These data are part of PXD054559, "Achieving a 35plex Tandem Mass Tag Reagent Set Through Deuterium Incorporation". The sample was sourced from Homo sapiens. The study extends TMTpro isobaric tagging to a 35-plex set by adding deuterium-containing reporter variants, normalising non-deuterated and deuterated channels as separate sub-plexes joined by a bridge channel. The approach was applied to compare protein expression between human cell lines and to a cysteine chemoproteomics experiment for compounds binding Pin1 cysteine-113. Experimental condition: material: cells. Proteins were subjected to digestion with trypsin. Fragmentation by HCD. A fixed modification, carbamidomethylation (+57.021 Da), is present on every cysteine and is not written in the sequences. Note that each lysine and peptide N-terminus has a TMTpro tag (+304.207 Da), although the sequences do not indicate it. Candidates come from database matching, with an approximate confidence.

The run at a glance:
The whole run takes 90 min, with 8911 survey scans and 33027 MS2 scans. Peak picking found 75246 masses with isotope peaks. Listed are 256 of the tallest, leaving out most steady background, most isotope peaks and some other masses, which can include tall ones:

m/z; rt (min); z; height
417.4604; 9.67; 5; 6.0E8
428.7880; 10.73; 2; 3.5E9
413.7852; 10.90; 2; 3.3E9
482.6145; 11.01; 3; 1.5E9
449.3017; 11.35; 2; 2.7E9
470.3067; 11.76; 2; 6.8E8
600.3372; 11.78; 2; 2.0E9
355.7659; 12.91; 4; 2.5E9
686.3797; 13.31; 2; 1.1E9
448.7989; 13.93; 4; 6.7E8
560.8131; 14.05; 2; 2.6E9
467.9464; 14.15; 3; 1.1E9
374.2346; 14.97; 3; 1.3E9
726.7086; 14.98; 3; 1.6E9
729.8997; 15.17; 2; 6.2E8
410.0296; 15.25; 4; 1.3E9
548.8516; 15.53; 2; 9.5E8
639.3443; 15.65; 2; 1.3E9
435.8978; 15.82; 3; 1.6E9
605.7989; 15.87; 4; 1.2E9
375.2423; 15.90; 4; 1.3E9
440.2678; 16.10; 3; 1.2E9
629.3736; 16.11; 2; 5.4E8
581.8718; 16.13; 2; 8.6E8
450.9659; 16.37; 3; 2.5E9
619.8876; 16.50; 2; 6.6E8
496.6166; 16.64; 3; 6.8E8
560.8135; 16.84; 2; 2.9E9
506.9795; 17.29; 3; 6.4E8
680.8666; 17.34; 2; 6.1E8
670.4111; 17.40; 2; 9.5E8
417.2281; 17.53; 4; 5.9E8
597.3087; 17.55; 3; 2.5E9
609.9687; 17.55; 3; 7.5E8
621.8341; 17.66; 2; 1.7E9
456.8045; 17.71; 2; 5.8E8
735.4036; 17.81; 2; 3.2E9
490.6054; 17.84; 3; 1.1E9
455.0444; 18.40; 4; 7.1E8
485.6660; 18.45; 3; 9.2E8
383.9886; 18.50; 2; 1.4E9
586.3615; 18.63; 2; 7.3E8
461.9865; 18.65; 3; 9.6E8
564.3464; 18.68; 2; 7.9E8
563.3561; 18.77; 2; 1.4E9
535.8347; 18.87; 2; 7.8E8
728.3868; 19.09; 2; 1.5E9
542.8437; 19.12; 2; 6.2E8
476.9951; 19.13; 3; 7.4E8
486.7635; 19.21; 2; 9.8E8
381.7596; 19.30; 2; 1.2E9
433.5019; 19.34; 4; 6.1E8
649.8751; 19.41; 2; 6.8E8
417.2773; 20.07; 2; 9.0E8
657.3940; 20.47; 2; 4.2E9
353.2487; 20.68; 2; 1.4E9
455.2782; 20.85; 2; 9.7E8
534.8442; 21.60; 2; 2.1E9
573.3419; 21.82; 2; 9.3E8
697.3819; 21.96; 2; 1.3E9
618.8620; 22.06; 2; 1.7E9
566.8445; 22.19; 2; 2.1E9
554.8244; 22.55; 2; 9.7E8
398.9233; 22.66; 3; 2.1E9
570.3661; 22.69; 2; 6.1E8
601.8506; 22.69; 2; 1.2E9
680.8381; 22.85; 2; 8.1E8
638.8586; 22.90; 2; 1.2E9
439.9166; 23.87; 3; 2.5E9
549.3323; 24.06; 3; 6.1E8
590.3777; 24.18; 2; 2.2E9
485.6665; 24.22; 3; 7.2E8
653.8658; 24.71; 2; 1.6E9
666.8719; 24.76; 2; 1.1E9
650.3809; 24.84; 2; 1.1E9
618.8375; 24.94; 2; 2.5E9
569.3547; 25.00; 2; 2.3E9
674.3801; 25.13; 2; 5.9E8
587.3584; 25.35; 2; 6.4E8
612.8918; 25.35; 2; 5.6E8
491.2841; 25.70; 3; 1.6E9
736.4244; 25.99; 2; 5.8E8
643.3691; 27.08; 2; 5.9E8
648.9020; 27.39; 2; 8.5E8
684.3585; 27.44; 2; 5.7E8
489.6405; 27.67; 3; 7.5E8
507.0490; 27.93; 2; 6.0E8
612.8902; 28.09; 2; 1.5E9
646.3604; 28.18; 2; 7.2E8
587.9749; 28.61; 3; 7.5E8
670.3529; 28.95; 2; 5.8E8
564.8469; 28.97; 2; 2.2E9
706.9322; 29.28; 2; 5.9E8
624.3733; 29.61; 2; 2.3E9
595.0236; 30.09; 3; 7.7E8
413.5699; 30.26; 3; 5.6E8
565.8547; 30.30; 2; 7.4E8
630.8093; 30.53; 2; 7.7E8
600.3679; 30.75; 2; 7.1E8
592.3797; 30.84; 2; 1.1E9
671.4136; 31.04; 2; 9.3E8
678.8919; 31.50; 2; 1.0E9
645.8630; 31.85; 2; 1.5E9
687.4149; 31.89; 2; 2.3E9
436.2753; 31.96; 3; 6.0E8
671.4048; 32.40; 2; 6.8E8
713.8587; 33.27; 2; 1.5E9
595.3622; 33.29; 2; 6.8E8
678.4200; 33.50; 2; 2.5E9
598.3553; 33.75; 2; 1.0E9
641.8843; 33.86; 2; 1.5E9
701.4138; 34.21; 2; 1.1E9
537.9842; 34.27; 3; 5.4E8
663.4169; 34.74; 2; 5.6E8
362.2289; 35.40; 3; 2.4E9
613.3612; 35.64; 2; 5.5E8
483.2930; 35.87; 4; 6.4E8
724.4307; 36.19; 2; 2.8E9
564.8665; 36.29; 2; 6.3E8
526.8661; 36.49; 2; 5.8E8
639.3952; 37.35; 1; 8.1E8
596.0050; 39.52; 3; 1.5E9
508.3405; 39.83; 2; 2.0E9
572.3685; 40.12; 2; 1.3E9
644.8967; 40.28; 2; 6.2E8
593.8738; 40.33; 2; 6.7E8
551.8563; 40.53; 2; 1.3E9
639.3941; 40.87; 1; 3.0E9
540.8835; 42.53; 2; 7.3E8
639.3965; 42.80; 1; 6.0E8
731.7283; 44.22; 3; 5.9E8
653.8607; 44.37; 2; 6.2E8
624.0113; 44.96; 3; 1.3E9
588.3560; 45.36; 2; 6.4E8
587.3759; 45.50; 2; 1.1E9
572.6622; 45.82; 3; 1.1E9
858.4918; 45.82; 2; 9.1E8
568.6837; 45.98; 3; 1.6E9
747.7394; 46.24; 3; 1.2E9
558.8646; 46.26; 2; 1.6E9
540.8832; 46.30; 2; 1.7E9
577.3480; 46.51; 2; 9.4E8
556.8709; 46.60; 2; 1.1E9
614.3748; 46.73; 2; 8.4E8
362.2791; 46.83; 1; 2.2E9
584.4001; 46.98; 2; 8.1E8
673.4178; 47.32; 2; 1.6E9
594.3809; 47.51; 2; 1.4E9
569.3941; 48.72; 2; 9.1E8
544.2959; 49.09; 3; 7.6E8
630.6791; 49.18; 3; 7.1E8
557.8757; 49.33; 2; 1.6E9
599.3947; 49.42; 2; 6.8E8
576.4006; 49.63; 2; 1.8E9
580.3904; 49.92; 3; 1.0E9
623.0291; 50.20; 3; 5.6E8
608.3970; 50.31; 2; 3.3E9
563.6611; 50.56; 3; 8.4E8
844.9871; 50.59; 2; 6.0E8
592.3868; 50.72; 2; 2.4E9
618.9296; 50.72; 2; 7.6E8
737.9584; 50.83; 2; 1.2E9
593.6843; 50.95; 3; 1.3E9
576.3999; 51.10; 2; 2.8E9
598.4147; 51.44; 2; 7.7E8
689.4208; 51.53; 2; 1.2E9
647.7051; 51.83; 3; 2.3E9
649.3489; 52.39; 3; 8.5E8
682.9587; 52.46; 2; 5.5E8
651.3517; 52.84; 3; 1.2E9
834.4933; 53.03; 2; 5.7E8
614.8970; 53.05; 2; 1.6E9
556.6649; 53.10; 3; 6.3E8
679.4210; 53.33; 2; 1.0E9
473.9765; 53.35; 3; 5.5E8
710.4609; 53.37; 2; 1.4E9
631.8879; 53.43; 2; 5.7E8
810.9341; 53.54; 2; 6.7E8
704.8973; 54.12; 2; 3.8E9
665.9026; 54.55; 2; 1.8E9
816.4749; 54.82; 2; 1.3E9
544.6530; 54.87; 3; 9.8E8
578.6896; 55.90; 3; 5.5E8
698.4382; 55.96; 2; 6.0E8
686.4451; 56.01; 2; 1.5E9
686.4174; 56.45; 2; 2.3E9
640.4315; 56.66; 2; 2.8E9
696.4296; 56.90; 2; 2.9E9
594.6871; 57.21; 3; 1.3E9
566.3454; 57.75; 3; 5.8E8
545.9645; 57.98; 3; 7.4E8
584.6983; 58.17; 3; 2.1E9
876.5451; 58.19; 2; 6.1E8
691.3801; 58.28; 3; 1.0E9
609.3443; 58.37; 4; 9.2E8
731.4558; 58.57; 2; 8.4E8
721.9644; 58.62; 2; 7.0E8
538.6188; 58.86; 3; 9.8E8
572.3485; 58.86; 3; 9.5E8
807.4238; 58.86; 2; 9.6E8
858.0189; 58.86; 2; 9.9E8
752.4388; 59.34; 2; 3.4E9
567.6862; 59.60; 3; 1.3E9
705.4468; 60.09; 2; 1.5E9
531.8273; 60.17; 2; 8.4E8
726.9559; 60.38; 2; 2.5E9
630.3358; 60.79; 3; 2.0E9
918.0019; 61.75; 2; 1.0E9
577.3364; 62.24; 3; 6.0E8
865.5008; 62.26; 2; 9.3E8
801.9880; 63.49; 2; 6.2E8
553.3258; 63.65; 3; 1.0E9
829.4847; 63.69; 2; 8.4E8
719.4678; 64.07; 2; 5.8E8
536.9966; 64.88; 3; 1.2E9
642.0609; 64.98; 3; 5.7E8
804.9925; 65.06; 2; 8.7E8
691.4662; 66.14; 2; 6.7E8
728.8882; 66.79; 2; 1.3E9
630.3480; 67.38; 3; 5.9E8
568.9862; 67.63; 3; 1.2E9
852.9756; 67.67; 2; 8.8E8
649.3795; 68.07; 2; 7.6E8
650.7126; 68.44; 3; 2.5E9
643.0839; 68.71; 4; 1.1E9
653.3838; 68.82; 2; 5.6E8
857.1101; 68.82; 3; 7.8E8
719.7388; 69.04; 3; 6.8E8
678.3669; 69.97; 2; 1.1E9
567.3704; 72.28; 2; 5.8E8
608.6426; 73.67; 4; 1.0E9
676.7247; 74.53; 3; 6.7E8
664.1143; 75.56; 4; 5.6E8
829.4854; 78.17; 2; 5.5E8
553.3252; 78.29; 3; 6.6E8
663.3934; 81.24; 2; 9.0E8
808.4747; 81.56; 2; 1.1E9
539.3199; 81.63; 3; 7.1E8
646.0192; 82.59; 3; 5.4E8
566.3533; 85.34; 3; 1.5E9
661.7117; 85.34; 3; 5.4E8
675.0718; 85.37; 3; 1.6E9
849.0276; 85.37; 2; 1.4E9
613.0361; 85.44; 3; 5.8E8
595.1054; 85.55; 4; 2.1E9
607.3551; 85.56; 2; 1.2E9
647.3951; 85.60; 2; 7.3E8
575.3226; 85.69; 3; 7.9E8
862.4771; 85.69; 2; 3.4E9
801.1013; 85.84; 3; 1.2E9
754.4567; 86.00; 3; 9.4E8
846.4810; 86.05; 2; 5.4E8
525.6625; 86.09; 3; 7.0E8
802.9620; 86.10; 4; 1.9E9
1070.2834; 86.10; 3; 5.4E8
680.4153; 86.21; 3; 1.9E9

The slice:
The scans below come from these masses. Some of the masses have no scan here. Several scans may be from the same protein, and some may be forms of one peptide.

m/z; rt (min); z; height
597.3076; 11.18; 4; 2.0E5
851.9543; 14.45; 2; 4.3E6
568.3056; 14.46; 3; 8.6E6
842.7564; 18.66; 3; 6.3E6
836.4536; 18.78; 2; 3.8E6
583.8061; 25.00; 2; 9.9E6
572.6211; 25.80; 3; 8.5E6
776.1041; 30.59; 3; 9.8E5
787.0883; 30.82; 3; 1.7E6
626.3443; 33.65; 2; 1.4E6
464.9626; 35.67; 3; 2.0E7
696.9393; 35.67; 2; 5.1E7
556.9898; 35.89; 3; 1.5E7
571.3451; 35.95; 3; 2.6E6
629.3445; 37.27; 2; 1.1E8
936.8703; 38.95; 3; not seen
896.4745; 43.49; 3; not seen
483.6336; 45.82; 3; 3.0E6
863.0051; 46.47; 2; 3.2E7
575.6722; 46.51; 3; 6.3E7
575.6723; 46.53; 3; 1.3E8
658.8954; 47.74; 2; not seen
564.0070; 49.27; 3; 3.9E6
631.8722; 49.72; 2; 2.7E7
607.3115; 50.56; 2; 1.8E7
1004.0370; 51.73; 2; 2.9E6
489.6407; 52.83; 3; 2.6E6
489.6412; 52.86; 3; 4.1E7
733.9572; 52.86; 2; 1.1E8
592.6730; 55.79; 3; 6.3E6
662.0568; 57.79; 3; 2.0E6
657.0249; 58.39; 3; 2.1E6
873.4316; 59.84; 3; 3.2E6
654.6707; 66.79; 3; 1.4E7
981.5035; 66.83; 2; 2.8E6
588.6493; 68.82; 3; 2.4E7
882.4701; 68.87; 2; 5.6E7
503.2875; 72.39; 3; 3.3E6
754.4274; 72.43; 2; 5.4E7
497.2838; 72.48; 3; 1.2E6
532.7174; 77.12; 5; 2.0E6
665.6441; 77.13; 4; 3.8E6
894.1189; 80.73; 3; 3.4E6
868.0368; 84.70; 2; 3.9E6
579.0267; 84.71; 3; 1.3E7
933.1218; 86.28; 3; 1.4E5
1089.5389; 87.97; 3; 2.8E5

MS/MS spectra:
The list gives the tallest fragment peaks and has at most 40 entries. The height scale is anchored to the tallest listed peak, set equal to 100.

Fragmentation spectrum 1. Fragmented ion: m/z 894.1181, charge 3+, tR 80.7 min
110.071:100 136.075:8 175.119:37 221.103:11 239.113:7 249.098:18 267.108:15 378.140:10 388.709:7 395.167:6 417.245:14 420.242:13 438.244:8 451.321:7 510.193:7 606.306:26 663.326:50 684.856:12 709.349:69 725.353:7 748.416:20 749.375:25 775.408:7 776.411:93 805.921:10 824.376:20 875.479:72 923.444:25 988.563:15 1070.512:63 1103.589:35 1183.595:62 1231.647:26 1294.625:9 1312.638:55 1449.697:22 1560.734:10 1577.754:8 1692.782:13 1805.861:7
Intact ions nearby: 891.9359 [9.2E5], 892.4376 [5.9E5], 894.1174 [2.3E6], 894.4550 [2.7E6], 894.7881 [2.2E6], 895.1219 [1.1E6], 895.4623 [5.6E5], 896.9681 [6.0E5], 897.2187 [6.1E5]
Annotated peaks: imm. H at 110.071, b5 at 776.411, b6 at 875.479, y5 at 709.349, y8 at 1070.512, y9 at 1183.595, y10 at 1312.638, b4 at 663.326, y1 at 175.119, b8 at 1103.589, b3 at 606.306, b9 at 1231.647, b11++ at 749.375, y7 at 923.444, y11 at 1449.697, y6 at 824.376, a5 at 748.416, int(HE-H2O) at 249.098, int(HE) at 267.108, b7 at 988.563, y3 at 417.245, b1 at 420.242, y13 at 1692.782, b10++ at 684.856, b12++ at 805.921, y12-NH3 at 1560.734, y10-H2O at 1294.625, imm. Y at 136.075, y12 at 1577.754, int(HE-CO) at 239.113, y11++ at 725.353, y14 at 1805.861, int(DQHE) at 510.193, int(QHE) at 395.167
Suggested sequence: DADGLVIDQHEIFVDYELER
Conf.: secure, 99%
Not ruled out: none found

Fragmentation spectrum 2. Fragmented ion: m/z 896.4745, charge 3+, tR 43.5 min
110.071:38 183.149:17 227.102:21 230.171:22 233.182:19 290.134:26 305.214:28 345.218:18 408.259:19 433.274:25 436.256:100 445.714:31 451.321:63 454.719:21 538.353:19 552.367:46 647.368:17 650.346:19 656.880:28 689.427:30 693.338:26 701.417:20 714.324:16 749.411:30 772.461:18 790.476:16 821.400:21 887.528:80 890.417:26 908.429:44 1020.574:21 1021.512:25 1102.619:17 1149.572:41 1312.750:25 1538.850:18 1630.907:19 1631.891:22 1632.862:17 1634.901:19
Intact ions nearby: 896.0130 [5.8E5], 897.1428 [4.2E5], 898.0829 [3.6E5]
Annotated peaks: b1 at 436.256, y5 at 887.528, y1 at 451.321, y2 at 552.367, b5 at 908.429, b7 at 1149.572, imm. H at 110.071, y3 at 689.427, whole tag at 305.214, y9++ at 656.880, b3 at 693.338, b5-H2O at 890.417, y9 at 1312.750, b6 at 1021.512, int(PE) at 227.102, b4 at 821.400, a1 at 408.259, y11 at 1538.850, y3++ at 345.218, y4-H2O at 772.461, y7 at 1102.619, int(PCQSLQ) at 714.324, y4 at 790.476
Suggested sequence: MPCQSLQPEPINTPTHTK
Conf.: secure, 99%
Not ruled out: none found

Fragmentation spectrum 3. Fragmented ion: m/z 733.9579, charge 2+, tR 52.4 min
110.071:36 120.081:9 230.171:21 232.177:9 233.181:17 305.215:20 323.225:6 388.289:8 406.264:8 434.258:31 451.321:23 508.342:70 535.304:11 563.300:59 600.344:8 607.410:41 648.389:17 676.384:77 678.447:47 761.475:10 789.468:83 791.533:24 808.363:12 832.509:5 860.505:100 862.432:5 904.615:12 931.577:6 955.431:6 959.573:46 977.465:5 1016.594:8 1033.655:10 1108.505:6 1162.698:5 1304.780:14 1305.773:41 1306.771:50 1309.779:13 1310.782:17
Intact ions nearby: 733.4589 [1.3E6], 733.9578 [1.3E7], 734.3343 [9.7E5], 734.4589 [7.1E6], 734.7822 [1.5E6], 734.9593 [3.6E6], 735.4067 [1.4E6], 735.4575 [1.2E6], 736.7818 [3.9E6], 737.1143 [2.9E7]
Annotated peaks: b5 at 860.505, b4 at 789.468, b3 at 676.384, y2 at 508.342, b2 at 563.300, y4 at 678.447, b6 at 959.573, y3 at 607.410, b1 at 434.258, y5 at 791.533, y1 at 451.321, whole tag at 305.215, a3 at 648.389, y6 at 904.615, a2 at 535.304, a4 at 761.475, y7 at 1033.655, a1 at 406.264, b7 at 1016.594, a6 at 931.577, a5 at 832.509
Suggested sequence: EELLAVGK
Conf.: secure, 99%
Not ruled out: none found
Probable co-eluting peptide: GESDDFHMDFDSAVAPR/3 at m/z 734.00, with y6 at 600.344, b5 at 808.363, b6 at 955.431, y9 at 977.465, y10 at 1108.505

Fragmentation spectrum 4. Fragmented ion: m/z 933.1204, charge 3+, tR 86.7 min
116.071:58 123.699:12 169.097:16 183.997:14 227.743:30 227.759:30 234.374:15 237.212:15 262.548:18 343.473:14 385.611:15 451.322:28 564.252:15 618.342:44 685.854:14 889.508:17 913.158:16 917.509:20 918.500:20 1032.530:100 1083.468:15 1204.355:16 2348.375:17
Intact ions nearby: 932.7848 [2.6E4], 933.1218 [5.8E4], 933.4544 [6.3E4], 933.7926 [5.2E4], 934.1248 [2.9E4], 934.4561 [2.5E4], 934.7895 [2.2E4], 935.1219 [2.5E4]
Annotated peaks: -
Suggested sequence: unknown

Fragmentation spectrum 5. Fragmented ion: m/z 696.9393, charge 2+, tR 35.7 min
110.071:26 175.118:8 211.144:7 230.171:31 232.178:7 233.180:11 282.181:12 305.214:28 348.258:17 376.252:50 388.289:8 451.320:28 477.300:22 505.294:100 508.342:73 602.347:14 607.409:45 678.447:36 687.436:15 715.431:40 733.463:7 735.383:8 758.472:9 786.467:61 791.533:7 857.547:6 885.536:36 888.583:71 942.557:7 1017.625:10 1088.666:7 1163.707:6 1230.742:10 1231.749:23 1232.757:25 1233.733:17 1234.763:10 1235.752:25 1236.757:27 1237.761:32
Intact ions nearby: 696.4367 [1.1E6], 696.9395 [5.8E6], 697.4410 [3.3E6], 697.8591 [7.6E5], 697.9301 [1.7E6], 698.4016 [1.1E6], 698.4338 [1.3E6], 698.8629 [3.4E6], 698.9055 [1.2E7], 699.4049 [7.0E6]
Annotated peaks: b2 at 505.294, y2 at 508.342, y6 at 888.583, b5 at 786.467, b1 at 376.252, y3 at 607.409, b4 at 715.431, b6 at 885.536, y4 at 678.447, y1 at 451.320, whole tag at 305.214, a2 at 477.300, a1 at 348.258, a4 at 687.436, b3 at 602.347, int(PLA) at 282.181, y7 at 1017.625, a5 at 758.472, int(PL) at 211.144, b7 at 942.557, y5 at 791.533
Suggested sequence: AEPLAVGK
Conf.: secure, 99%
Not ruled out: none found

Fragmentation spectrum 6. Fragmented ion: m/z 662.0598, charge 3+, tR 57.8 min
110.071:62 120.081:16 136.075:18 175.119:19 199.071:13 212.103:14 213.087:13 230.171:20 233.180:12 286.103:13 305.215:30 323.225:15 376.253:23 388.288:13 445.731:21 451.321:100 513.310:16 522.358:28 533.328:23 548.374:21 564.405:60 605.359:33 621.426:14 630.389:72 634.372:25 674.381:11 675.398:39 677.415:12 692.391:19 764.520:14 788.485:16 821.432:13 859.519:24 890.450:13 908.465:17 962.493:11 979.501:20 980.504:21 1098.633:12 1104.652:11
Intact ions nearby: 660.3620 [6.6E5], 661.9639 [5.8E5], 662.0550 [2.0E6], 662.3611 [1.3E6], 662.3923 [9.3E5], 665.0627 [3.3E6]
Annotated peaks: y1 at 451.321, y2 at 564.405, b4 at 605.359, whole tag at 305.215, b1 at 376.253, b8 13C at 980.504, b8 at 979.501, b5 at 692.391, b7 at 908.465, y4 at 764.520, b6 at 821.432, b7-H2O at 890.450, b5-H2O at 674.381
Suggested sequence: AASASESALQTVIK
Conf.: secure, 99%
Not ruled out: none found

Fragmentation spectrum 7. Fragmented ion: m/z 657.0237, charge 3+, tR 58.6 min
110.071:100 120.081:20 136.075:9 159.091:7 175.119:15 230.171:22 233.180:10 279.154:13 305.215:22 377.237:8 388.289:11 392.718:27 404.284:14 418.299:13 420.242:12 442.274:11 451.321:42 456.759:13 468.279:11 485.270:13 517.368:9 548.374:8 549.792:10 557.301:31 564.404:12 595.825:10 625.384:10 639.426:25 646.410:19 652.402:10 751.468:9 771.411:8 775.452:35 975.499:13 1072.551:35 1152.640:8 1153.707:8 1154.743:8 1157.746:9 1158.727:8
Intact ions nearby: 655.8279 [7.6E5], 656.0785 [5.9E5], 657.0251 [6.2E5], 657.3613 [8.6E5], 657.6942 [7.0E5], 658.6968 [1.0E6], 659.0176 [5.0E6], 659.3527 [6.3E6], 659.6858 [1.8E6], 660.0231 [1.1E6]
Annotated peaks: imm. H at 110.071, y10 at 1072.551, b2 at 557.301, b4++ at 392.718, whole tag at 305.215, imm. F at 120.081, y1 at 175.119, y9 at 975.499, b2++ at 279.154, b1 at 420.242, y7 at 771.411
Suggested sequence: DHINLPGFSGQNPLR
Conf.: secure, 99%
Not ruled out: none found

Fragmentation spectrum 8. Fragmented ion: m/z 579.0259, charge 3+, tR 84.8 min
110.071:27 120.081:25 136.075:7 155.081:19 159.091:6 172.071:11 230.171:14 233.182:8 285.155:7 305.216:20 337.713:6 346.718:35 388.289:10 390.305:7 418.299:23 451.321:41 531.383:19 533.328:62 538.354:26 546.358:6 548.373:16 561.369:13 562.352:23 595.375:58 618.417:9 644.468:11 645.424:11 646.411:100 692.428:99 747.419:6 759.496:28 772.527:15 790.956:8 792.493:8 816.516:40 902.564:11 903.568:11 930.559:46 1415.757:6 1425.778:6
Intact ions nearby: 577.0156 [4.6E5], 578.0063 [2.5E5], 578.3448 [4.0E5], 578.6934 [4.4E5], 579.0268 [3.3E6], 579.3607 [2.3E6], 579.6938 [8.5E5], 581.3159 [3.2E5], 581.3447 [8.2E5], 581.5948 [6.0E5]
Annotated peaks: b3 at 646.411, y4 at 692.428, b2 at 533.328, y3 at 595.375, b6 at 930.559, y1 at 451.321, b5 at 816.516, y4++ at 346.718, b4 at 759.496, y2 at 538.354, b1 at 418.299, whole tag at 305.216, int(PG) at 155.081, a6 13C at 903.568, int(GN) at 172.071, a6 at 902.564, a3 at 618.417, a1 at 390.305, int(LGN) at 285.155, y4-H2O++ at 337.713
Suggested sequence: LDLLGNLPGSK
Conf.: secure, 99%
Not ruled out: none found

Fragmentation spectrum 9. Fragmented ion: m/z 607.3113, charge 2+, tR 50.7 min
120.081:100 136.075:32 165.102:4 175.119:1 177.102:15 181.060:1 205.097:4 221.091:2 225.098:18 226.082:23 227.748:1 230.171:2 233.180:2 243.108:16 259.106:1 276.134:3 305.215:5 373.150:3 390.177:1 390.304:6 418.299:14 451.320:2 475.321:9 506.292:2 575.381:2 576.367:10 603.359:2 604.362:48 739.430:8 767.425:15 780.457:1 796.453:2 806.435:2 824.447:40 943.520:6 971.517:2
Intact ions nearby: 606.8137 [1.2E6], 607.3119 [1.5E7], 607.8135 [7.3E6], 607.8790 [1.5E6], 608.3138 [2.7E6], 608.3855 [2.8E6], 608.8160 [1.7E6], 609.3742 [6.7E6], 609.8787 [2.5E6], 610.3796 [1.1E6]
Annotated peaks: -
Suggested sequence: none found

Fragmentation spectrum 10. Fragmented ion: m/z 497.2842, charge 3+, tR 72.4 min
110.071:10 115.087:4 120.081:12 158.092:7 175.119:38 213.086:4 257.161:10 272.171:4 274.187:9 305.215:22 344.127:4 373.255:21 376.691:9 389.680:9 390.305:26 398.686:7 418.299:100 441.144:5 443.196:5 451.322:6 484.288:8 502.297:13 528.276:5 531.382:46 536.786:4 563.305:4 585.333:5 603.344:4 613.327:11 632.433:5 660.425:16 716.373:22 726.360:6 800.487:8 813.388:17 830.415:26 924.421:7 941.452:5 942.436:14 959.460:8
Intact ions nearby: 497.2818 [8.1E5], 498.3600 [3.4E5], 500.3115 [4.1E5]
Annotated peaks: b1 at 418.299, b2 at 531.382, y1 at 175.119, a1 at 390.305, y7 at 830.415, y6 at 716.373, whole tag at 305.215, y3 at 373.255, y7-NH3 at 813.388, b3 at 660.425, y8-NH3 at 942.436, y4 at 502.297, y2-NH3 at 257.161, y2 at 274.187, y8 at 959.460, y4-H2O at 484.288, y1-NH3 at 158.092, y5 at 585.333, y8-H2O at 941.452, int(MT(-h2o)EV) at 443.196, a3 at 632.433, int(T(-h2o)E) at 213.086, int(MT(-h2o)E) at 344.127
Suggested sequence: LLENMT(-h2o)EVVR
Conf.: probable, 85%
Not ruled out: none found

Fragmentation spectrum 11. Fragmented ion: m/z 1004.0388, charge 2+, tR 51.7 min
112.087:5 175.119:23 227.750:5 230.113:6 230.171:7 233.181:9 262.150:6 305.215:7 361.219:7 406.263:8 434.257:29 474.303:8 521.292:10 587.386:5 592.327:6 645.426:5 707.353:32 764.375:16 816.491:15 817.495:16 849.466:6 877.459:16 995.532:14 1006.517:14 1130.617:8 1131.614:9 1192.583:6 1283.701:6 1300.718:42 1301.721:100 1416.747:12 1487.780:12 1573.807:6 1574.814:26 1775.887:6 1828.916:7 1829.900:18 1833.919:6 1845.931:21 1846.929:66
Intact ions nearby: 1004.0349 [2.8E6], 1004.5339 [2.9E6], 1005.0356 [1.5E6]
Annotated peaks: y12 at 1300.718, b4 at 707.353, b1 at 434.257, y1 at 175.119, b5 at 764.375, b6 at 877.459, y7 13C at 817.495, y7 at 816.491, prec-NH3++ at 995.532, b2 at 521.292, y10 13C at 1131.614, a1 at 406.263, y4 at 474.303, y10 at 1130.617, whole tag at 305.215, y3 at 361.219, y15 at 1573.807, y2 at 262.150, a6 at 849.466, y12-NH3 at 1283.701, b3 at 592.327, int(TQ) at 230.113, imm. R-NH3 at 112.087, y5 at 587.386
Suggested sequence: ESADGLQGETQLLVSR
Conf.: secure, 99%
Not ruled out: none found

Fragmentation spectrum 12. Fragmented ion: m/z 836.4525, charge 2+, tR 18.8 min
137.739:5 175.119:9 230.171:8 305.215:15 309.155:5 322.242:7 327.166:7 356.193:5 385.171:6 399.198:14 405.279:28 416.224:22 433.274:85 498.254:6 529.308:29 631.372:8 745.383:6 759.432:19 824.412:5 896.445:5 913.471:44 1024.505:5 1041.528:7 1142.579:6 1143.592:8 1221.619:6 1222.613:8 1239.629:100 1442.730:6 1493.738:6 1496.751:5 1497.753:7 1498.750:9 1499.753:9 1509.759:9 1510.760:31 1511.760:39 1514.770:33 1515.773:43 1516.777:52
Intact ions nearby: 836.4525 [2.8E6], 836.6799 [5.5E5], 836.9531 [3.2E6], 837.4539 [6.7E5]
Annotated peaks: y12 at 1239.629, b1 at 433.274, y9 at 913.471, y5 at 529.308, a1 at 405.279, y4 at 416.224, b4 at 759.432, whole tag at 305.215, y4-NH3 at 399.198, y1 at 175.119, b3 at 631.372, y12-NH3 at 1222.613, b8 at 1143.592, y10 at 1041.528, int(PTQ) at 327.166, y12-H2O at 1221.619, int(PASEL) at 498.254, y7 at 745.383, int(PASE) at 385.171, y11 at 1142.579, y10-NH3 at 1024.505, y9-NH3 at 896.445, int(PTQ-H2O) at 309.155
Suggested sequence: QPTQPASELPSGR
Conf.: secure, 99%
Not ruled out: none found

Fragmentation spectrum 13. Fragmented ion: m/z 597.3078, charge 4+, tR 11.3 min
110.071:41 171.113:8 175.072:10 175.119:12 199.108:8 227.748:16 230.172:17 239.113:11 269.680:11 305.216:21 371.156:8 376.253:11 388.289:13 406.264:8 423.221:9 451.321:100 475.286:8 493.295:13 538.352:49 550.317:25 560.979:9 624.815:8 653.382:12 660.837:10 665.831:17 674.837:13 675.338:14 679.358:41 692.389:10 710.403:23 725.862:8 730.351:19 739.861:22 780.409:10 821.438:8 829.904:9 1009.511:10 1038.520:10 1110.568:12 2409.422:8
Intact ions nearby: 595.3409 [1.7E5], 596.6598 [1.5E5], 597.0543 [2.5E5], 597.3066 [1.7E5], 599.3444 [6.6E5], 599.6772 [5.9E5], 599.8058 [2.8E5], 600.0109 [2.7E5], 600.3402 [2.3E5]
Annotated peaks: y1 at 451.321, y2 at 538.352, imm. H at 110.071, b4 at 679.358, b3 at 550.317, y4 at 710.403, whole tag at 305.216, b11-H2O++ at 730.351, b10-H2O++ at 665.831, b10++ 13C at 675.338, b2 at 493.295, b10++ at 674.837, y3 at 653.382, b8 at 1110.568, y2++ at 269.680, int(TH) at 239.113, b7 at 1009.511, b5 at 780.409, y4-H2O at 692.389, b13-NH3++ at 829.904, b1 at 406.264, int(PT) at 199.108, int(PT-CO) at 171.113, b2-H2O at 475.286, int(PTGD) at 371.156
Suggested sequence: TSGETTQTHTEPTGDSK at M+1
Conf.: secure, 99%
Not ruled out: none found

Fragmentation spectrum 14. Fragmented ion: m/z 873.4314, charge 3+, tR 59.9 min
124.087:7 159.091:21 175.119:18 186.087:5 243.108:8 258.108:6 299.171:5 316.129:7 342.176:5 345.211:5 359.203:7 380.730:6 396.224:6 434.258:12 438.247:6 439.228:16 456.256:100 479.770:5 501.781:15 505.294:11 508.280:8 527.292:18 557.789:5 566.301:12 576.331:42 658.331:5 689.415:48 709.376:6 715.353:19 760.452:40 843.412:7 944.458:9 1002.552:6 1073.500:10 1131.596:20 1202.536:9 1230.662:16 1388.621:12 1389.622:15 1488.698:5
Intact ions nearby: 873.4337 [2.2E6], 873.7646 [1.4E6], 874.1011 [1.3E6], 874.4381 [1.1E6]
Annotated peaks: y4 at 456.256, b4 at 689.415, b3 at 576.331, b5 at 760.452, imm. W at 159.091, b8 at 1131.596, y7 at 715.353, y5 at 527.292, y1 at 175.119, b9 at 1230.662, y4-NH3 at 439.228, y12 13C at 1389.622, y12 at 1388.621, b1 at 434.258, b2 at 505.294, y10 at 1073.500, y11 at 1202.536, y9 at 944.458, int(NQ) at 243.108, y8 at 843.412, int(WE) at 316.129, y3 at 359.203, int(QE) at 258.108, y4-H2O at 438.247, b7 at 1002.552, int(AN) at 186.087, int(LAN) at 299.171, y3-NH3 at 342.176, y6 at 658.331
Suggested sequence: EAALANQEVWEETQGMAPPSR
Conf.: secure, 99%
Not ruled out: none found

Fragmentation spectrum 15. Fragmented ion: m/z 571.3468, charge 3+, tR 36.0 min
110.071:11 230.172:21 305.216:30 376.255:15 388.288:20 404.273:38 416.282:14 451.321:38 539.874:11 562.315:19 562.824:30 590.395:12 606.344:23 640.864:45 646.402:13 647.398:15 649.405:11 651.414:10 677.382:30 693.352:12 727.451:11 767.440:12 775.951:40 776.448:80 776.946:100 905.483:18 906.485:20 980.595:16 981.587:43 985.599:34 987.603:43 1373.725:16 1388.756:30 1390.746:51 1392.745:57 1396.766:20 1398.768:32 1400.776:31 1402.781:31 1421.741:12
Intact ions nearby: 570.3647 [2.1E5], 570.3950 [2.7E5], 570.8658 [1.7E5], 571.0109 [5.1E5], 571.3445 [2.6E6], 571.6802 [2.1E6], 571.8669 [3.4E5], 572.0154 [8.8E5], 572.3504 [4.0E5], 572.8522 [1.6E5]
Annotated peaks: y4++ at 404.273, y1 at 451.321, b4 at 677.382, whole tag at 305.216, b3 at 606.344, b1 at 376.255, y2-NH3 at 590.395
Suggested sequence: ATEAIDSLRK
Conf.: secure, 99%
Not ruled out: none found

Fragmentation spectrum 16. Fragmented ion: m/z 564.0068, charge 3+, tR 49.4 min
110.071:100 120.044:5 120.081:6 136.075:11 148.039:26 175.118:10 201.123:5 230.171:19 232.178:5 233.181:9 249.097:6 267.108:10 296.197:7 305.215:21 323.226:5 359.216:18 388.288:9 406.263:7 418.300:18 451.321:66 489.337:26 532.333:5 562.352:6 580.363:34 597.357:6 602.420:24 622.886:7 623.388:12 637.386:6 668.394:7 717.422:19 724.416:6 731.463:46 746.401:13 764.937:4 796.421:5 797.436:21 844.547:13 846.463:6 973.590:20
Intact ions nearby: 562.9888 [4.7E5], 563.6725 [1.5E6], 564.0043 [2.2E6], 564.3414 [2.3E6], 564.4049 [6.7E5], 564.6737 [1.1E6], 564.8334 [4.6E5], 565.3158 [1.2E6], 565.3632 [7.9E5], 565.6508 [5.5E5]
Annotated peaks: imm. H at 110.071, y1 at 451.321, b4 at 731.463, y2 at 580.363, b2 at 489.337, b3 at 602.420, whole tag at 305.215, b6 at 973.590, y3 at 717.422, y3++ at 359.216, b1 at 418.300, b5 at 844.547, int(EH) at 267.108, y4 at 846.463, int(EH-H2O) at 249.097, y2-H2O at 562.352
Suggested sequence: LALELEHEK
Conf.: secure, 99%
Not ruled out: none found

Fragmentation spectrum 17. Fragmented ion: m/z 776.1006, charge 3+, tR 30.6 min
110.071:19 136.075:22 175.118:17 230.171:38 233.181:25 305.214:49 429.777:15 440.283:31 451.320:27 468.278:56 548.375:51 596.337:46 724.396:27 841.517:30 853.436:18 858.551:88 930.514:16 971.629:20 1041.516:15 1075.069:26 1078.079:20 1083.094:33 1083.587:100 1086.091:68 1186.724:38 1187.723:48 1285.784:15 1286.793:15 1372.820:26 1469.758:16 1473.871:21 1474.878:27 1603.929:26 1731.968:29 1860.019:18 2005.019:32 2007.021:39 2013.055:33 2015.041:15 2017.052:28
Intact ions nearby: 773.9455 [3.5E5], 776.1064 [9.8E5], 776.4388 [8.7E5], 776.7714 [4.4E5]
Annotated peaks: y5 at 858.551, b1 at 468.278, y2 at 548.375, whole tag at 305.214, y8 13C at 1187.723, b2 at 596.337, y8 at 1186.724, a1 at 440.283, y5-NH3 at 841.517, y11 13C at 1474.878, b3 at 724.396, y1 at 451.320, y10 at 1372.820, imm. Y at 136.075, y11 at 1473.871, y6 at 971.629, b4 at 853.436, b6 at 1041.516, y9 13C at 1286.793, y9 at 1285.784, y5++ at 429.777
Suggested sequence: YQQETSVSQLPGRPK
Conf.: probable, 90%
Not ruled out: none found

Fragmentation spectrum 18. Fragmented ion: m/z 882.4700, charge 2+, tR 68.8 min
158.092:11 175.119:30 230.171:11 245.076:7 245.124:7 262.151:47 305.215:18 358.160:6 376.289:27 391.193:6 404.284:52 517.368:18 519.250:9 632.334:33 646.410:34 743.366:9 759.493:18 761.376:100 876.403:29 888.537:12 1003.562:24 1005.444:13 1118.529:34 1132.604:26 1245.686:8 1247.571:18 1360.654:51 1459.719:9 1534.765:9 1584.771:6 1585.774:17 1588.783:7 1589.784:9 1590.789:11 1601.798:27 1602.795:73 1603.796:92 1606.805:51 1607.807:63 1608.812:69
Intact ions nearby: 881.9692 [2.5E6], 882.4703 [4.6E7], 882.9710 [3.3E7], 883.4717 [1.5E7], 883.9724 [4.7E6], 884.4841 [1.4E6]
Annotated peaks: y6 at 761.376, b1 at 404.284, y11 at 1360.654, y2 at 262.151, y9 at 1118.529, b3 at 646.410, y5 at 632.334, y1 at 175.119, y7 at 876.403, a1 at 376.289, b7 at 1132.604, b6 at 1003.562, y10 at 1247.571, b4 at 759.493, whole tag at 305.215, b2 at 517.368, y8 at 1005.444, b5 at 888.537, y1-NH3 at 158.092, y6-H2O at 743.366, y4 at 519.250, b8 at 1245.686, y2-NH3 at 245.124, int(ED) at 245.076, y3 at 391.193, int(LED) at 358.160
Suggested sequence: VLELEDELQESR
Conf.: secure, 99%
Not ruled out: none found

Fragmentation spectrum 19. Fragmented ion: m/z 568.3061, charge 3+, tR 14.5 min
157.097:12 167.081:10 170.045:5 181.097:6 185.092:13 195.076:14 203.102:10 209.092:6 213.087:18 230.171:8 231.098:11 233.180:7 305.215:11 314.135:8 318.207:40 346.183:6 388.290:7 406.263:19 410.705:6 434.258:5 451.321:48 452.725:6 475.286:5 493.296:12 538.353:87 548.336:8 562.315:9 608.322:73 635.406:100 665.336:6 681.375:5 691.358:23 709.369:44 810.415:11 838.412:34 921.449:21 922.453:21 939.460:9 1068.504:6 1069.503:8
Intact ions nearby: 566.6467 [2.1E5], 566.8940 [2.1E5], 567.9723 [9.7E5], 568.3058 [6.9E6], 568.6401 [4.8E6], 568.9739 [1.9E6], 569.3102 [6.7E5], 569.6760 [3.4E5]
Annotated peaks: y3 at 635.406, y2 at 538.353, b3 at 608.322, y1 at 451.321, b4 at 709.369, y3++ at 318.207, b5 at 838.412, b4-H2O at 691.358, b6-H2O 13C at 922.453, b6-H2O at 921.449, b1 at 406.263, int(TE-H2O) at 213.087, int(PS) at 185.092, b2 at 493.296, int(PS-CO) at 157.097, int(TE) at 231.098, whole tag at 305.215, a5 at 810.415, int(TE-CO) at 203.102, int(PS-H2O) at 167.081, b6 at 939.460, int(EPS) at 314.135, b7 at 1068.504, b2-H2O at 475.286, a4 at 681.375
Suggested sequence: TSDTETEPSK
Conf.: secure, 99%
Not ruled out: none found

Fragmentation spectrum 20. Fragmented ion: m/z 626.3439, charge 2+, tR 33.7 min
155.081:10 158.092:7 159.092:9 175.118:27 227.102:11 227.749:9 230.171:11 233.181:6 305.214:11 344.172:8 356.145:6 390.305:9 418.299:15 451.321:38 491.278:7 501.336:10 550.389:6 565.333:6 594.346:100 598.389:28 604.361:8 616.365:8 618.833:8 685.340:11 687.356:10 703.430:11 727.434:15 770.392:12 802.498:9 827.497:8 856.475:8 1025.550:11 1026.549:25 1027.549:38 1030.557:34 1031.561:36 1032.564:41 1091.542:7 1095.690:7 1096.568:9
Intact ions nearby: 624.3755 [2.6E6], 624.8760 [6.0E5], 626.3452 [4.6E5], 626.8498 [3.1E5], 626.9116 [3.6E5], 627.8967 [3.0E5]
Annotated peaks: prec-CH4SO++ at 594.346, b3-CH4SO at 598.389, y1 at 175.118, b1 at 418.299, y6-CH4SO at 770.392, whole tag at 305.214, y5 at 687.356, b2-CH4SO at 501.336, a1 at 390.305, imm. W at 159.092, y2-NH3 at 344.172, b5-CH4SO at 827.497, y1-NH3 at 158.092, b2 at 565.333
Suggested sequence: LM(ox)PTQWR
Conf.: probable, 90%
Not ruled out: none found

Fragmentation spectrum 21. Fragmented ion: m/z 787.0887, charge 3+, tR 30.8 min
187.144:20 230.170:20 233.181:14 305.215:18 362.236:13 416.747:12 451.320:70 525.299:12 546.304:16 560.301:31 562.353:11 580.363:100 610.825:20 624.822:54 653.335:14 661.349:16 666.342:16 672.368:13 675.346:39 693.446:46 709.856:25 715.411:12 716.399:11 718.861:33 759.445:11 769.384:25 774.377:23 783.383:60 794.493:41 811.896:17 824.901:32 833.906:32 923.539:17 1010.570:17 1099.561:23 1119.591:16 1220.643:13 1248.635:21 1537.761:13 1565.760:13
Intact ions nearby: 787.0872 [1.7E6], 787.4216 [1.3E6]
Annotated peaks: y2 at 580.363, y1 at 451.320, b11++ at 783.383, b8++ at 624.822, y3 at 693.446, y4 at 794.493, b9++ at 675.346, b10++ at 718.861, b12++ at 833.906, b12-H2O++ at 824.901, b7++ at 560.301, b10-H2O++ at 709.856, b11-H2O++ at 774.377, b8 at 1248.635, whole tag at 305.215, y5 at 923.539, y6 at 1010.570, b9-H2O++ at 666.342, b7 at 1119.591, b11 at 1565.760, a8 at 1220.643, a11 at 1537.761, b4++ at 416.747, y2-H2O at 562.353
Suggested sequence: RLEEGTEETSETLEK
Conf.: secure, 99%
Not ruled out: none found

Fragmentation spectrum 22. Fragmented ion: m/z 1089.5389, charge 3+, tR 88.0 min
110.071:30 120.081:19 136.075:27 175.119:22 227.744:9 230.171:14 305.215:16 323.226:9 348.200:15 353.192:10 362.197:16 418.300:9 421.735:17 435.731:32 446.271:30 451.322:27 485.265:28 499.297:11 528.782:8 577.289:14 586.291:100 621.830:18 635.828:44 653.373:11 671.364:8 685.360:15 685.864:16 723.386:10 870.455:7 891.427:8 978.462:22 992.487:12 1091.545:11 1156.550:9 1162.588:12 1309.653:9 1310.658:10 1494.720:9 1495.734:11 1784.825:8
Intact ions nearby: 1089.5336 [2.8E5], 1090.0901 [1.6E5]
Annotated peaks: b8++ at 586.291, b9++ at 635.828, b5++ at 435.731, imm. H at 110.071, y4 at 446.271, b6++ at 485.265, y1 at 175.119, y9 at 978.462, imm. F at 120.081, b10++ 13C at 685.864, b4++ at 362.197, whole tag at 305.215, b10++ at 685.360, b8-H2O++ at 577.289, y11 at 1162.588, y14 at 1495.734, y10 at 1091.545, b2 at 499.297, y12 13C at 1310.658, b4 at 723.386, b4-H2O++ at 353.192, y12 at 1309.653, y17 at 1784.825, b7++ at 528.782, y8 at 891.427, b5 at 870.455
Suggested sequence: GHSHFVSDVVISSDGQ(deam)FALSGSWDGTLR
Conf.: favoured, 80%
Not ruled out: GHSHFVSDVVISSDGQFALSGSWDGTLR at M+1 [outside chance, 10%]
The 1 Da shift has two readings: isotope or deamidation.

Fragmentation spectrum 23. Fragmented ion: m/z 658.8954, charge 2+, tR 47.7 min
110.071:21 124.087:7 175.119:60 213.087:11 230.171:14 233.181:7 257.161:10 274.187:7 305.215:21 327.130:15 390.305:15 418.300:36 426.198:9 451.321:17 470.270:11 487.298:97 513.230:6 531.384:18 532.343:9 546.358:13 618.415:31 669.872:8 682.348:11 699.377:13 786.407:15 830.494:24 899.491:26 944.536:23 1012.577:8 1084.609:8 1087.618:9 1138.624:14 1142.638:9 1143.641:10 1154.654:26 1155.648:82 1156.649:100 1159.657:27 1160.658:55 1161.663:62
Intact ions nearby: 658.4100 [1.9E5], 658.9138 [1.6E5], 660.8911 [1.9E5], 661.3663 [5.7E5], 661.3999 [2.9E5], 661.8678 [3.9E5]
Annotated peaks: -
Suggested sequence: unknown

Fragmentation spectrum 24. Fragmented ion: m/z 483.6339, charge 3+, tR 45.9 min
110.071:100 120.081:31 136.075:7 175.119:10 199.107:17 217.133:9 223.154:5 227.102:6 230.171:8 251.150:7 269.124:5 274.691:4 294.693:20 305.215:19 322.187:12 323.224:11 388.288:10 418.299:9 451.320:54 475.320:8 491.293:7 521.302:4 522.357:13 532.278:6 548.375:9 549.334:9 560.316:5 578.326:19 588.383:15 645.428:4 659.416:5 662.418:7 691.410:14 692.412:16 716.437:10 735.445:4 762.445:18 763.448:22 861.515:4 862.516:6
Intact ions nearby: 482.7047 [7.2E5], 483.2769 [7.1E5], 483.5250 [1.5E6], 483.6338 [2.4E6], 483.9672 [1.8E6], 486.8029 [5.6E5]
Annotated peaks: imm. H at 110.071, y1 at 451.320, y2++ at 294.693, whole tag at 305.215, b2 at 578.326, b4 at 762.445, y2 at 588.383, b3 at 691.410, b1 at 491.293, b2-H2O at 560.316, b5 at 861.515
Suggested sequence: WSLAVHK
Conf.: secure, 99%
Not ruled out: none found

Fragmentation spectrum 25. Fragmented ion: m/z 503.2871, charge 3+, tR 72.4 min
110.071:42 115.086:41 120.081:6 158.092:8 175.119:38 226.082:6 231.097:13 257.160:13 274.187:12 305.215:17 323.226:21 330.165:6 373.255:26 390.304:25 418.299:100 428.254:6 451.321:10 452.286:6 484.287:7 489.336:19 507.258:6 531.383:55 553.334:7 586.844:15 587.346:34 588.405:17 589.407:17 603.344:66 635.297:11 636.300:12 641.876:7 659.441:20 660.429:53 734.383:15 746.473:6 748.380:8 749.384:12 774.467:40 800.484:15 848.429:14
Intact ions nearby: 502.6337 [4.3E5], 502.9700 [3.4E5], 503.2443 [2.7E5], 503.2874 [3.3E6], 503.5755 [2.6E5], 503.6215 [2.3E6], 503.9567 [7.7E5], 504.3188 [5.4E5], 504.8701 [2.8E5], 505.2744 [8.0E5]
Relative to scan 10, this peptide measures about 18.01 Da heavier. The peaks in common include that scan's b1, b2, b3, y1, y2 and y3. Moved by the same mass: scan 10's y5 to 603.344, y6 to 734.383, y7 to 848.429.
Annotated peaks: b1 at 418.299, y5 at 603.344, b2 at 531.383, b3 at 660.429, b4 at 774.467, y1 at 175.119, y3 at 373.255, a1 at 390.304, whole tag at 305.215, y6 at 734.383, y7 at 848.429, int(TE) at 231.097, y2-NH3 at 257.160, y2 at 274.187, y1-NH3 at 158.092, y4-H2O at 484.287, a4 at 746.473, int(TEV) at 330.165
Suggested sequence: LLENMTEVVR
Conf.: secure, 99%
Not ruled out: none found

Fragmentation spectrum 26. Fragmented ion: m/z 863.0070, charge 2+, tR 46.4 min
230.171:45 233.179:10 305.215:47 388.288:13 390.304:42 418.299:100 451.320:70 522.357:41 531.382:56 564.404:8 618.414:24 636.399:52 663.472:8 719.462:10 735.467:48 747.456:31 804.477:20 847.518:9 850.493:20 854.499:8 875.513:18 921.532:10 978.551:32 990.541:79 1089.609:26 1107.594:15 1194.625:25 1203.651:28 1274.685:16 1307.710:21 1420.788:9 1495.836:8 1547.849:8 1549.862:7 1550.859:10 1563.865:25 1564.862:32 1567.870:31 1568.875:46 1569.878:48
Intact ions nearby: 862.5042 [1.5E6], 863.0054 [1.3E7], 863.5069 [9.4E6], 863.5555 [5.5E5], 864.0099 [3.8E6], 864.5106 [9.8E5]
Annotated peaks: b1 at 418.299, b7 at 990.541, y1 at 451.320, b2 at 531.382, y3 at 636.399, y4 at 735.467, whole tag at 305.215, a1 at 390.304, y2 at 522.357, y7 at 978.551, b4 at 747.456, b9 at 1203.651, b8 at 1089.609, y9 at 1194.625, b3 at 618.414, y10 at 1307.710, y5 at 850.493, b5 at 804.477, b6 at 875.513, b10 at 1274.685, y8 at 1107.594, y6 at 921.532, a4 at 719.462, a6 at 847.518
Suggested sequence: LLSEGADVNAK
Conf.: secure, 99%
Not ruled out: none found

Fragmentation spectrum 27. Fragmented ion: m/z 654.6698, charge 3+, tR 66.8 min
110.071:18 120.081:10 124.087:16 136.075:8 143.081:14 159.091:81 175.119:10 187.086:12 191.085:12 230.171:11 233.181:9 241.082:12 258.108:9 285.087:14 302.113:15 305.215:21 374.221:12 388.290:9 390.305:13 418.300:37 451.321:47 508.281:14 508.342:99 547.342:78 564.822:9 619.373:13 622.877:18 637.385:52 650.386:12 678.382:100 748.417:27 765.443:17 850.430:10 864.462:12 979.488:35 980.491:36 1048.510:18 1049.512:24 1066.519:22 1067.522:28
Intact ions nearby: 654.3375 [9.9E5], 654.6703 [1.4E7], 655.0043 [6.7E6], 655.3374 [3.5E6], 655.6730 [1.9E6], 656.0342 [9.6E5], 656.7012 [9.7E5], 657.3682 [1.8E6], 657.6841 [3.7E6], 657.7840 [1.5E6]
Annotated peaks: b3 at 678.382, y2 at 508.342, imm. W at 159.091, b2 at 547.342, y3 at 637.385, y1 at 451.321, b1 at 418.300, b5 13C at 980.491, b5 at 979.488, b6 13C at 1067.522, y4-NH3 at 748.417, b6-H2O 13C at 1049.512, b6 at 1066.519, whole tag at 305.215, b6-H2O at 1048.510, y4 at 765.443, int(WD) at 302.113, a1 at 390.305, y3-H2O at 619.373, y4-H2O++ at 374.221, a3 at 650.386, b4 at 864.462, int(QE) at 258.108
Suggested sequence: IEMWDSMQEGK
Conf.: secure, 99%
Not ruled out: none found

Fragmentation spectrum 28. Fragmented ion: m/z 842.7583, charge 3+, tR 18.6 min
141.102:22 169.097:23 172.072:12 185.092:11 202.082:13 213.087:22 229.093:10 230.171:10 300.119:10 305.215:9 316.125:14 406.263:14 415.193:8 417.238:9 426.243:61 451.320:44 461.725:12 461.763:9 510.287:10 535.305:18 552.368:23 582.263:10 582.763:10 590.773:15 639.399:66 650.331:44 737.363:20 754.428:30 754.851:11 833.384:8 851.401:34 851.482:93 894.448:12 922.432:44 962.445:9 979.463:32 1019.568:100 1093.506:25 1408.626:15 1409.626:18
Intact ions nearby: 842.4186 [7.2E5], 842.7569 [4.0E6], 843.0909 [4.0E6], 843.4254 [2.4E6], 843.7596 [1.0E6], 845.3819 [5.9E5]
Annotated peaks: y7 at 1019.568, y5 at 851.482, y3 at 639.399, y5++ at 426.243, b3 at 650.331, y1 at 451.320, b5 at 851.401, b7 at 979.463, y4 at 754.428, b8 at 1093.506, int(PA) at 169.097, y2 at 552.368, int(PA-CO) at 141.102, int(PD) at 213.087, b4 at 737.363, b2 at 535.305, b12 13C at 1409.626, b12 at 1408.626, int(GNSG) at 316.125, b1 at 406.263, int(SN) at 202.082, int(GN) at 172.072, int(PD-CO) at 185.092, int(GGN) at 229.093, y7++ at 510.287, int(PDS) at 300.119, whole tag at 305.215, y5-H2O++ at 417.238, y6++ at 461.763, b7-NH3 at 962.445
Suggested sequence: TEDSNAGNSGGNVPAPDSTK
Conf.: secure, 99%
Not ruled out: none found

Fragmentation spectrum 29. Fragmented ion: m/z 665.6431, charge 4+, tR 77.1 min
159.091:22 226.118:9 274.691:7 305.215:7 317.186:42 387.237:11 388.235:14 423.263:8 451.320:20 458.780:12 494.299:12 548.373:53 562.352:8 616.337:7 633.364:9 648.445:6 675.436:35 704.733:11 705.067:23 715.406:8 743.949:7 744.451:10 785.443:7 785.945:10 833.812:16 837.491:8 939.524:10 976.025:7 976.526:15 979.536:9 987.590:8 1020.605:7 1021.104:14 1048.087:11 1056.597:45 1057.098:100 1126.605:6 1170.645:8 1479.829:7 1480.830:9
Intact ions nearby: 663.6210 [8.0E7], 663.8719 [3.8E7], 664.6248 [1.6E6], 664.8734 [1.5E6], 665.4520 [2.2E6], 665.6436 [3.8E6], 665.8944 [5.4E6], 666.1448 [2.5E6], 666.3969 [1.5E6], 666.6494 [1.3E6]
Annotated peaks: b17++ 13C at 1057.098, y2 at 548.373, b17++ at 1056.597, b3++ at 317.186, b17+++ 13C at 705.067, imm. W at 159.091, y1 at 451.320, b7++ at 494.299, b6++ at 458.780, b17-NH3++ at 1048.087, b17+++ at 704.733, b12-NH3++ 13C at 785.945, y11++ 13C at 744.451, b3 at 633.364, b4-NH3 at 715.406, b7 at 987.590, b5++ at 423.263, y2++ at 274.691, b12-NH3++ at 785.443, b3-NH3 at 616.337, whole tag at 305.215, y11++ at 743.949
Suggested sequence: RGDVLAAWSGIRPLVTDPK
Conf.: probable, 90%
Not ruled out: none found

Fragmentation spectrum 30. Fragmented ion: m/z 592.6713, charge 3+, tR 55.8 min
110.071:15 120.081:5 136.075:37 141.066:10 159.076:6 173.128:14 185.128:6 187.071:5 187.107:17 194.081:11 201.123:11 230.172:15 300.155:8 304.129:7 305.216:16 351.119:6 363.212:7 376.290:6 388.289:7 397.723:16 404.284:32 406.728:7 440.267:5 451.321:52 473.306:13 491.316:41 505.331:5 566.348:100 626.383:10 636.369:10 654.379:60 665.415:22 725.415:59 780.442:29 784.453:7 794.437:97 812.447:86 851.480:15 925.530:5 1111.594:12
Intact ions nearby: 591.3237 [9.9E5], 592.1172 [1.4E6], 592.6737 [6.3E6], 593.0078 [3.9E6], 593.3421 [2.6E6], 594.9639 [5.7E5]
Annotated peaks: y2 at 566.348, b5-H2O at 794.437, b5 at 812.447, b3 at 654.379, b4 at 725.415, y1 at 451.321, b2 at 491.316, imm. Y at 136.075, b1 at 404.284, y4 at 780.442, y3 at 665.415, whole tag at 305.216, y5 at 851.480, int(SL-CO) at 173.128, b2-H2O at 473.306, b8 at 1111.594, int(SL) at 201.123, a3 at 626.383, int(AS-H2O) at 141.066, b3-H2O at 636.369, int(LAD) at 300.155, a5 at 784.453, int(LA) at 185.128, a1 at 376.290, int(AS) at 159.076, b6 at 925.530, int(AD) at 187.071
Suggested sequence: VSYASLADVDK
Conf.: secure, 99%
Not ruled out: none found

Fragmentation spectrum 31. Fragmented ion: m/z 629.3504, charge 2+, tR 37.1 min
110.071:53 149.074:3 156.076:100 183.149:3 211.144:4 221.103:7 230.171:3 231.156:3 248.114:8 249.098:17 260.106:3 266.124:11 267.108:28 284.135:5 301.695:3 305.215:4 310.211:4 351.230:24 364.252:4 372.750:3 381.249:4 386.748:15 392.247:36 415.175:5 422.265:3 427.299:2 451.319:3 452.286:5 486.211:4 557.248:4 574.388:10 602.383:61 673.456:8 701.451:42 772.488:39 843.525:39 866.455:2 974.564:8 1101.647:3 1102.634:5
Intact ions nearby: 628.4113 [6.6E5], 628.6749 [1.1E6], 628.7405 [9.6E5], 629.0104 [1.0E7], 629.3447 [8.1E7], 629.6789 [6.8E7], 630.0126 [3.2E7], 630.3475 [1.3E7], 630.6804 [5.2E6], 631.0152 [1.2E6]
Annotated peaks: y1 at 156.076, b3 at 602.383, imm. H at 110.071, b4 at 701.451, b6 at 843.525, b5 at 772.488, b1 at 392.247, y2-NH3 at 267.108, y2-H2O at 266.124, a3 at 574.388, b7 at 974.564, a4 at 673.456, y2 at 284.135, int(PLVAA) at 452.286, y3 at 415.175, int(PLVA) at 381.249, int(PL) at 211.144, int(PLV) at 310.211, whole tag at 305.215, a1 at 364.252, y4 at 486.211, y5 at 557.248, int(MQ) at 260.106, int(PL-CO) at 183.149, y8 at 866.455
Suggested sequence: SPLVAAMQH
Conf.: secure, 99%
Not ruled out: none found

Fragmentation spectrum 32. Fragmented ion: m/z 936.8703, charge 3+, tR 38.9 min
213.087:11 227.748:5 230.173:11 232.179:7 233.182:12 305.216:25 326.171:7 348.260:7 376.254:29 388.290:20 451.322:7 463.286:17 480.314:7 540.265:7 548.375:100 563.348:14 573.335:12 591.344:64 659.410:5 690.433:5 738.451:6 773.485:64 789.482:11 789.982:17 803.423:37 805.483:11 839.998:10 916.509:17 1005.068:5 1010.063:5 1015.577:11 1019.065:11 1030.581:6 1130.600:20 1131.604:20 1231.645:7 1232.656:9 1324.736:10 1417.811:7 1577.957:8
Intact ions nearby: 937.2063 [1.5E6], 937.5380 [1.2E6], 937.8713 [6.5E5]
Annotated peaks: y2 at 548.375, b3 at 591.344, y4 at 773.485, b5 at 803.423, b1 at 376.254, whole tag at 305.216, b8 13C at 1131.604, b8 at 1130.600, y9++ 13C at 789.982, b6 at 916.509, b2 at 463.286, a3 at 563.348, b3-H2O at 573.335, y9++ at 789.482, int(PD) at 213.087, b7 at 1015.577, y10++ at 839.998, b9 13C at 1232.656, y9 at 1577.957, y1 at 451.322, int(PDL) at 326.171, a1 at 348.260, b9 at 1231.645, int(PDLVD) at 540.265, y3-NH3 at 659.410, b14-NH3++ at 1010.063, y7++ at 690.433
Suggested sequence: ASQPDLVDTPTSSKPQPK
Conf.: secure, 99%
Not ruled out: none found

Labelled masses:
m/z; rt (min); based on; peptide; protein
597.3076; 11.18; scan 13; TSGETTQTHTEPTGDSK at M+1; MKI67
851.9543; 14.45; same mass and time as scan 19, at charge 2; TSDTETEPSK; MKI67
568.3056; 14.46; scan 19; TSDTETEPSK; MKI67
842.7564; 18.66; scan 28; TEDSNAGNSGGNVPAPDSTK; GOLGA3
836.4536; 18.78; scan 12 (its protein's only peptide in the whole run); QPTQPASELPSGR; LZTR1 (rests on one peptide)
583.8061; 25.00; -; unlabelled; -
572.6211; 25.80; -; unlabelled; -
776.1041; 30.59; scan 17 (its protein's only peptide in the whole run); YQQETSVSQLPGRPK; TANC2 (rests on one peptide)
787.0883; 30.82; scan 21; RLEEGTEETSETLEK; GOLGA3
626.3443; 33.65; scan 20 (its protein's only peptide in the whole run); LM(ox)PTQWR; CDC5L (rests on one peptide)
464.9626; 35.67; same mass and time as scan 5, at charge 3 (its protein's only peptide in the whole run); AEPLAVGK; GPRIN1 (rests on one peptide)
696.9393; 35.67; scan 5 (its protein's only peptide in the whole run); AEPLAVGK; GPRIN1 (rests on one peptide)
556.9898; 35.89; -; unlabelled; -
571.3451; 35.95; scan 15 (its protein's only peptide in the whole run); ATEAIDSLRK; FBXO28 (rests on one peptide)
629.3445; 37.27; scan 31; SPLVAAMQH; IPO7
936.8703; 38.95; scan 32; ASQPDLVDTPTSSKPQPK; MKI67
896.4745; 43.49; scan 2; MPCQSLQPEPINTPTHTK; MKI67
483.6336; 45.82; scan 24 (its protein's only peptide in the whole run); WSLAVHK; ZNF689 (rests on one peptide)
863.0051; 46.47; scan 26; LLSEGADVNAK; CLPB
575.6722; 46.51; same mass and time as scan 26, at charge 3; LLSEGADVNAK; CLPB
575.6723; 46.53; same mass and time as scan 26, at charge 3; LLSEGADVNAK; CLPB
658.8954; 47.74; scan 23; unlabelled; -
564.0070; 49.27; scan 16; LALELEHEK; GOLGA3
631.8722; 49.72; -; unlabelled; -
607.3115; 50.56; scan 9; unlabelled; -
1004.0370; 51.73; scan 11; ESADGLQGETQLLVSR; MKI67
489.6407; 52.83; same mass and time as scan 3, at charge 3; EELLAVGK; MKI67
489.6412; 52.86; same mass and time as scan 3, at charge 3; EELLAVGK; MKI67
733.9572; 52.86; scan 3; EELLAVGK; MKI67
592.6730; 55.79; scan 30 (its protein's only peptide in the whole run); VSYASLADVDK; ALDH1L2 (rests on one peptide)
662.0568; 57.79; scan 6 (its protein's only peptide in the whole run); AASASESALQTVIK; LAMA3 (rests on one peptide)
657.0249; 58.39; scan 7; DHINLPGFSGQNPLR; PNP
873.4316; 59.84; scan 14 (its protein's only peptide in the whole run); EAALANQEVWEETQGMAPPSR; HAUS8 (rests on one peptide)
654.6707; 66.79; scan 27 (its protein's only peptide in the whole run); IEMWDSMQEGK; SELENOS (rests on one peptide)
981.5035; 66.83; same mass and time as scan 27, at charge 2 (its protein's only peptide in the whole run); IEMWDSMQEGK; SELENOS (rests on one peptide)
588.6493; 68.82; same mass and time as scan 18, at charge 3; VLELEDELQESR; GOLGA3
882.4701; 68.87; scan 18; VLELEDELQESR; GOLGA3
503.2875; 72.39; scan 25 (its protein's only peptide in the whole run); LLENMTEVVR; PDXDC1 (rests on one peptide)
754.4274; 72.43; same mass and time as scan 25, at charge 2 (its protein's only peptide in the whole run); LLENMTEVVR; PDXDC1 (rests on one peptide)
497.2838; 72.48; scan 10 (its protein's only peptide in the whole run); LLENMT(-h2o)EVVR; PDXDC1 (rests on one peptide)
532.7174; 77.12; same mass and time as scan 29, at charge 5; RGDVLAAWSGIRPLVTDPK; GPD2
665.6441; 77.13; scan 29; RGDVLAAWSGIRPLVTDPK; GPD2
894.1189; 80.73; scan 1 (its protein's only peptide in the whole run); DADGLVIDQHEIFVDYELER; SNRNP35 (rests on one peptide)
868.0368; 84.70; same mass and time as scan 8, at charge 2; LDLLGNLPGSK; MKI67
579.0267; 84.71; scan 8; LDLLGNLPGSK; MKI67
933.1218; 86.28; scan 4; unlabelled; -
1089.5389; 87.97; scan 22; GHSHFVSDVVISSDGQ(deam)FALSGSWDGTLR (uncertain); RACK1

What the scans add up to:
- Scans 2, 3, 8, 11, 13, 19 and 32: 7 peptides of Proliferation marker protein Ki-67 (MKI67, P46013). These scans cover residues 275-290, 858-867, 1005-1022, 1036-1043, 1739-1756, 1928-1938 and 2504-2520 of its 3256 residues.
- Scans 16, 18, 21 and 28: 4 peptides of Golgin subfamily A member 3 (GOLGA3, Q08378). These scans cover residues 251-270, 798-812, 1083-1094 and 1110-1118 of its 1498 residues.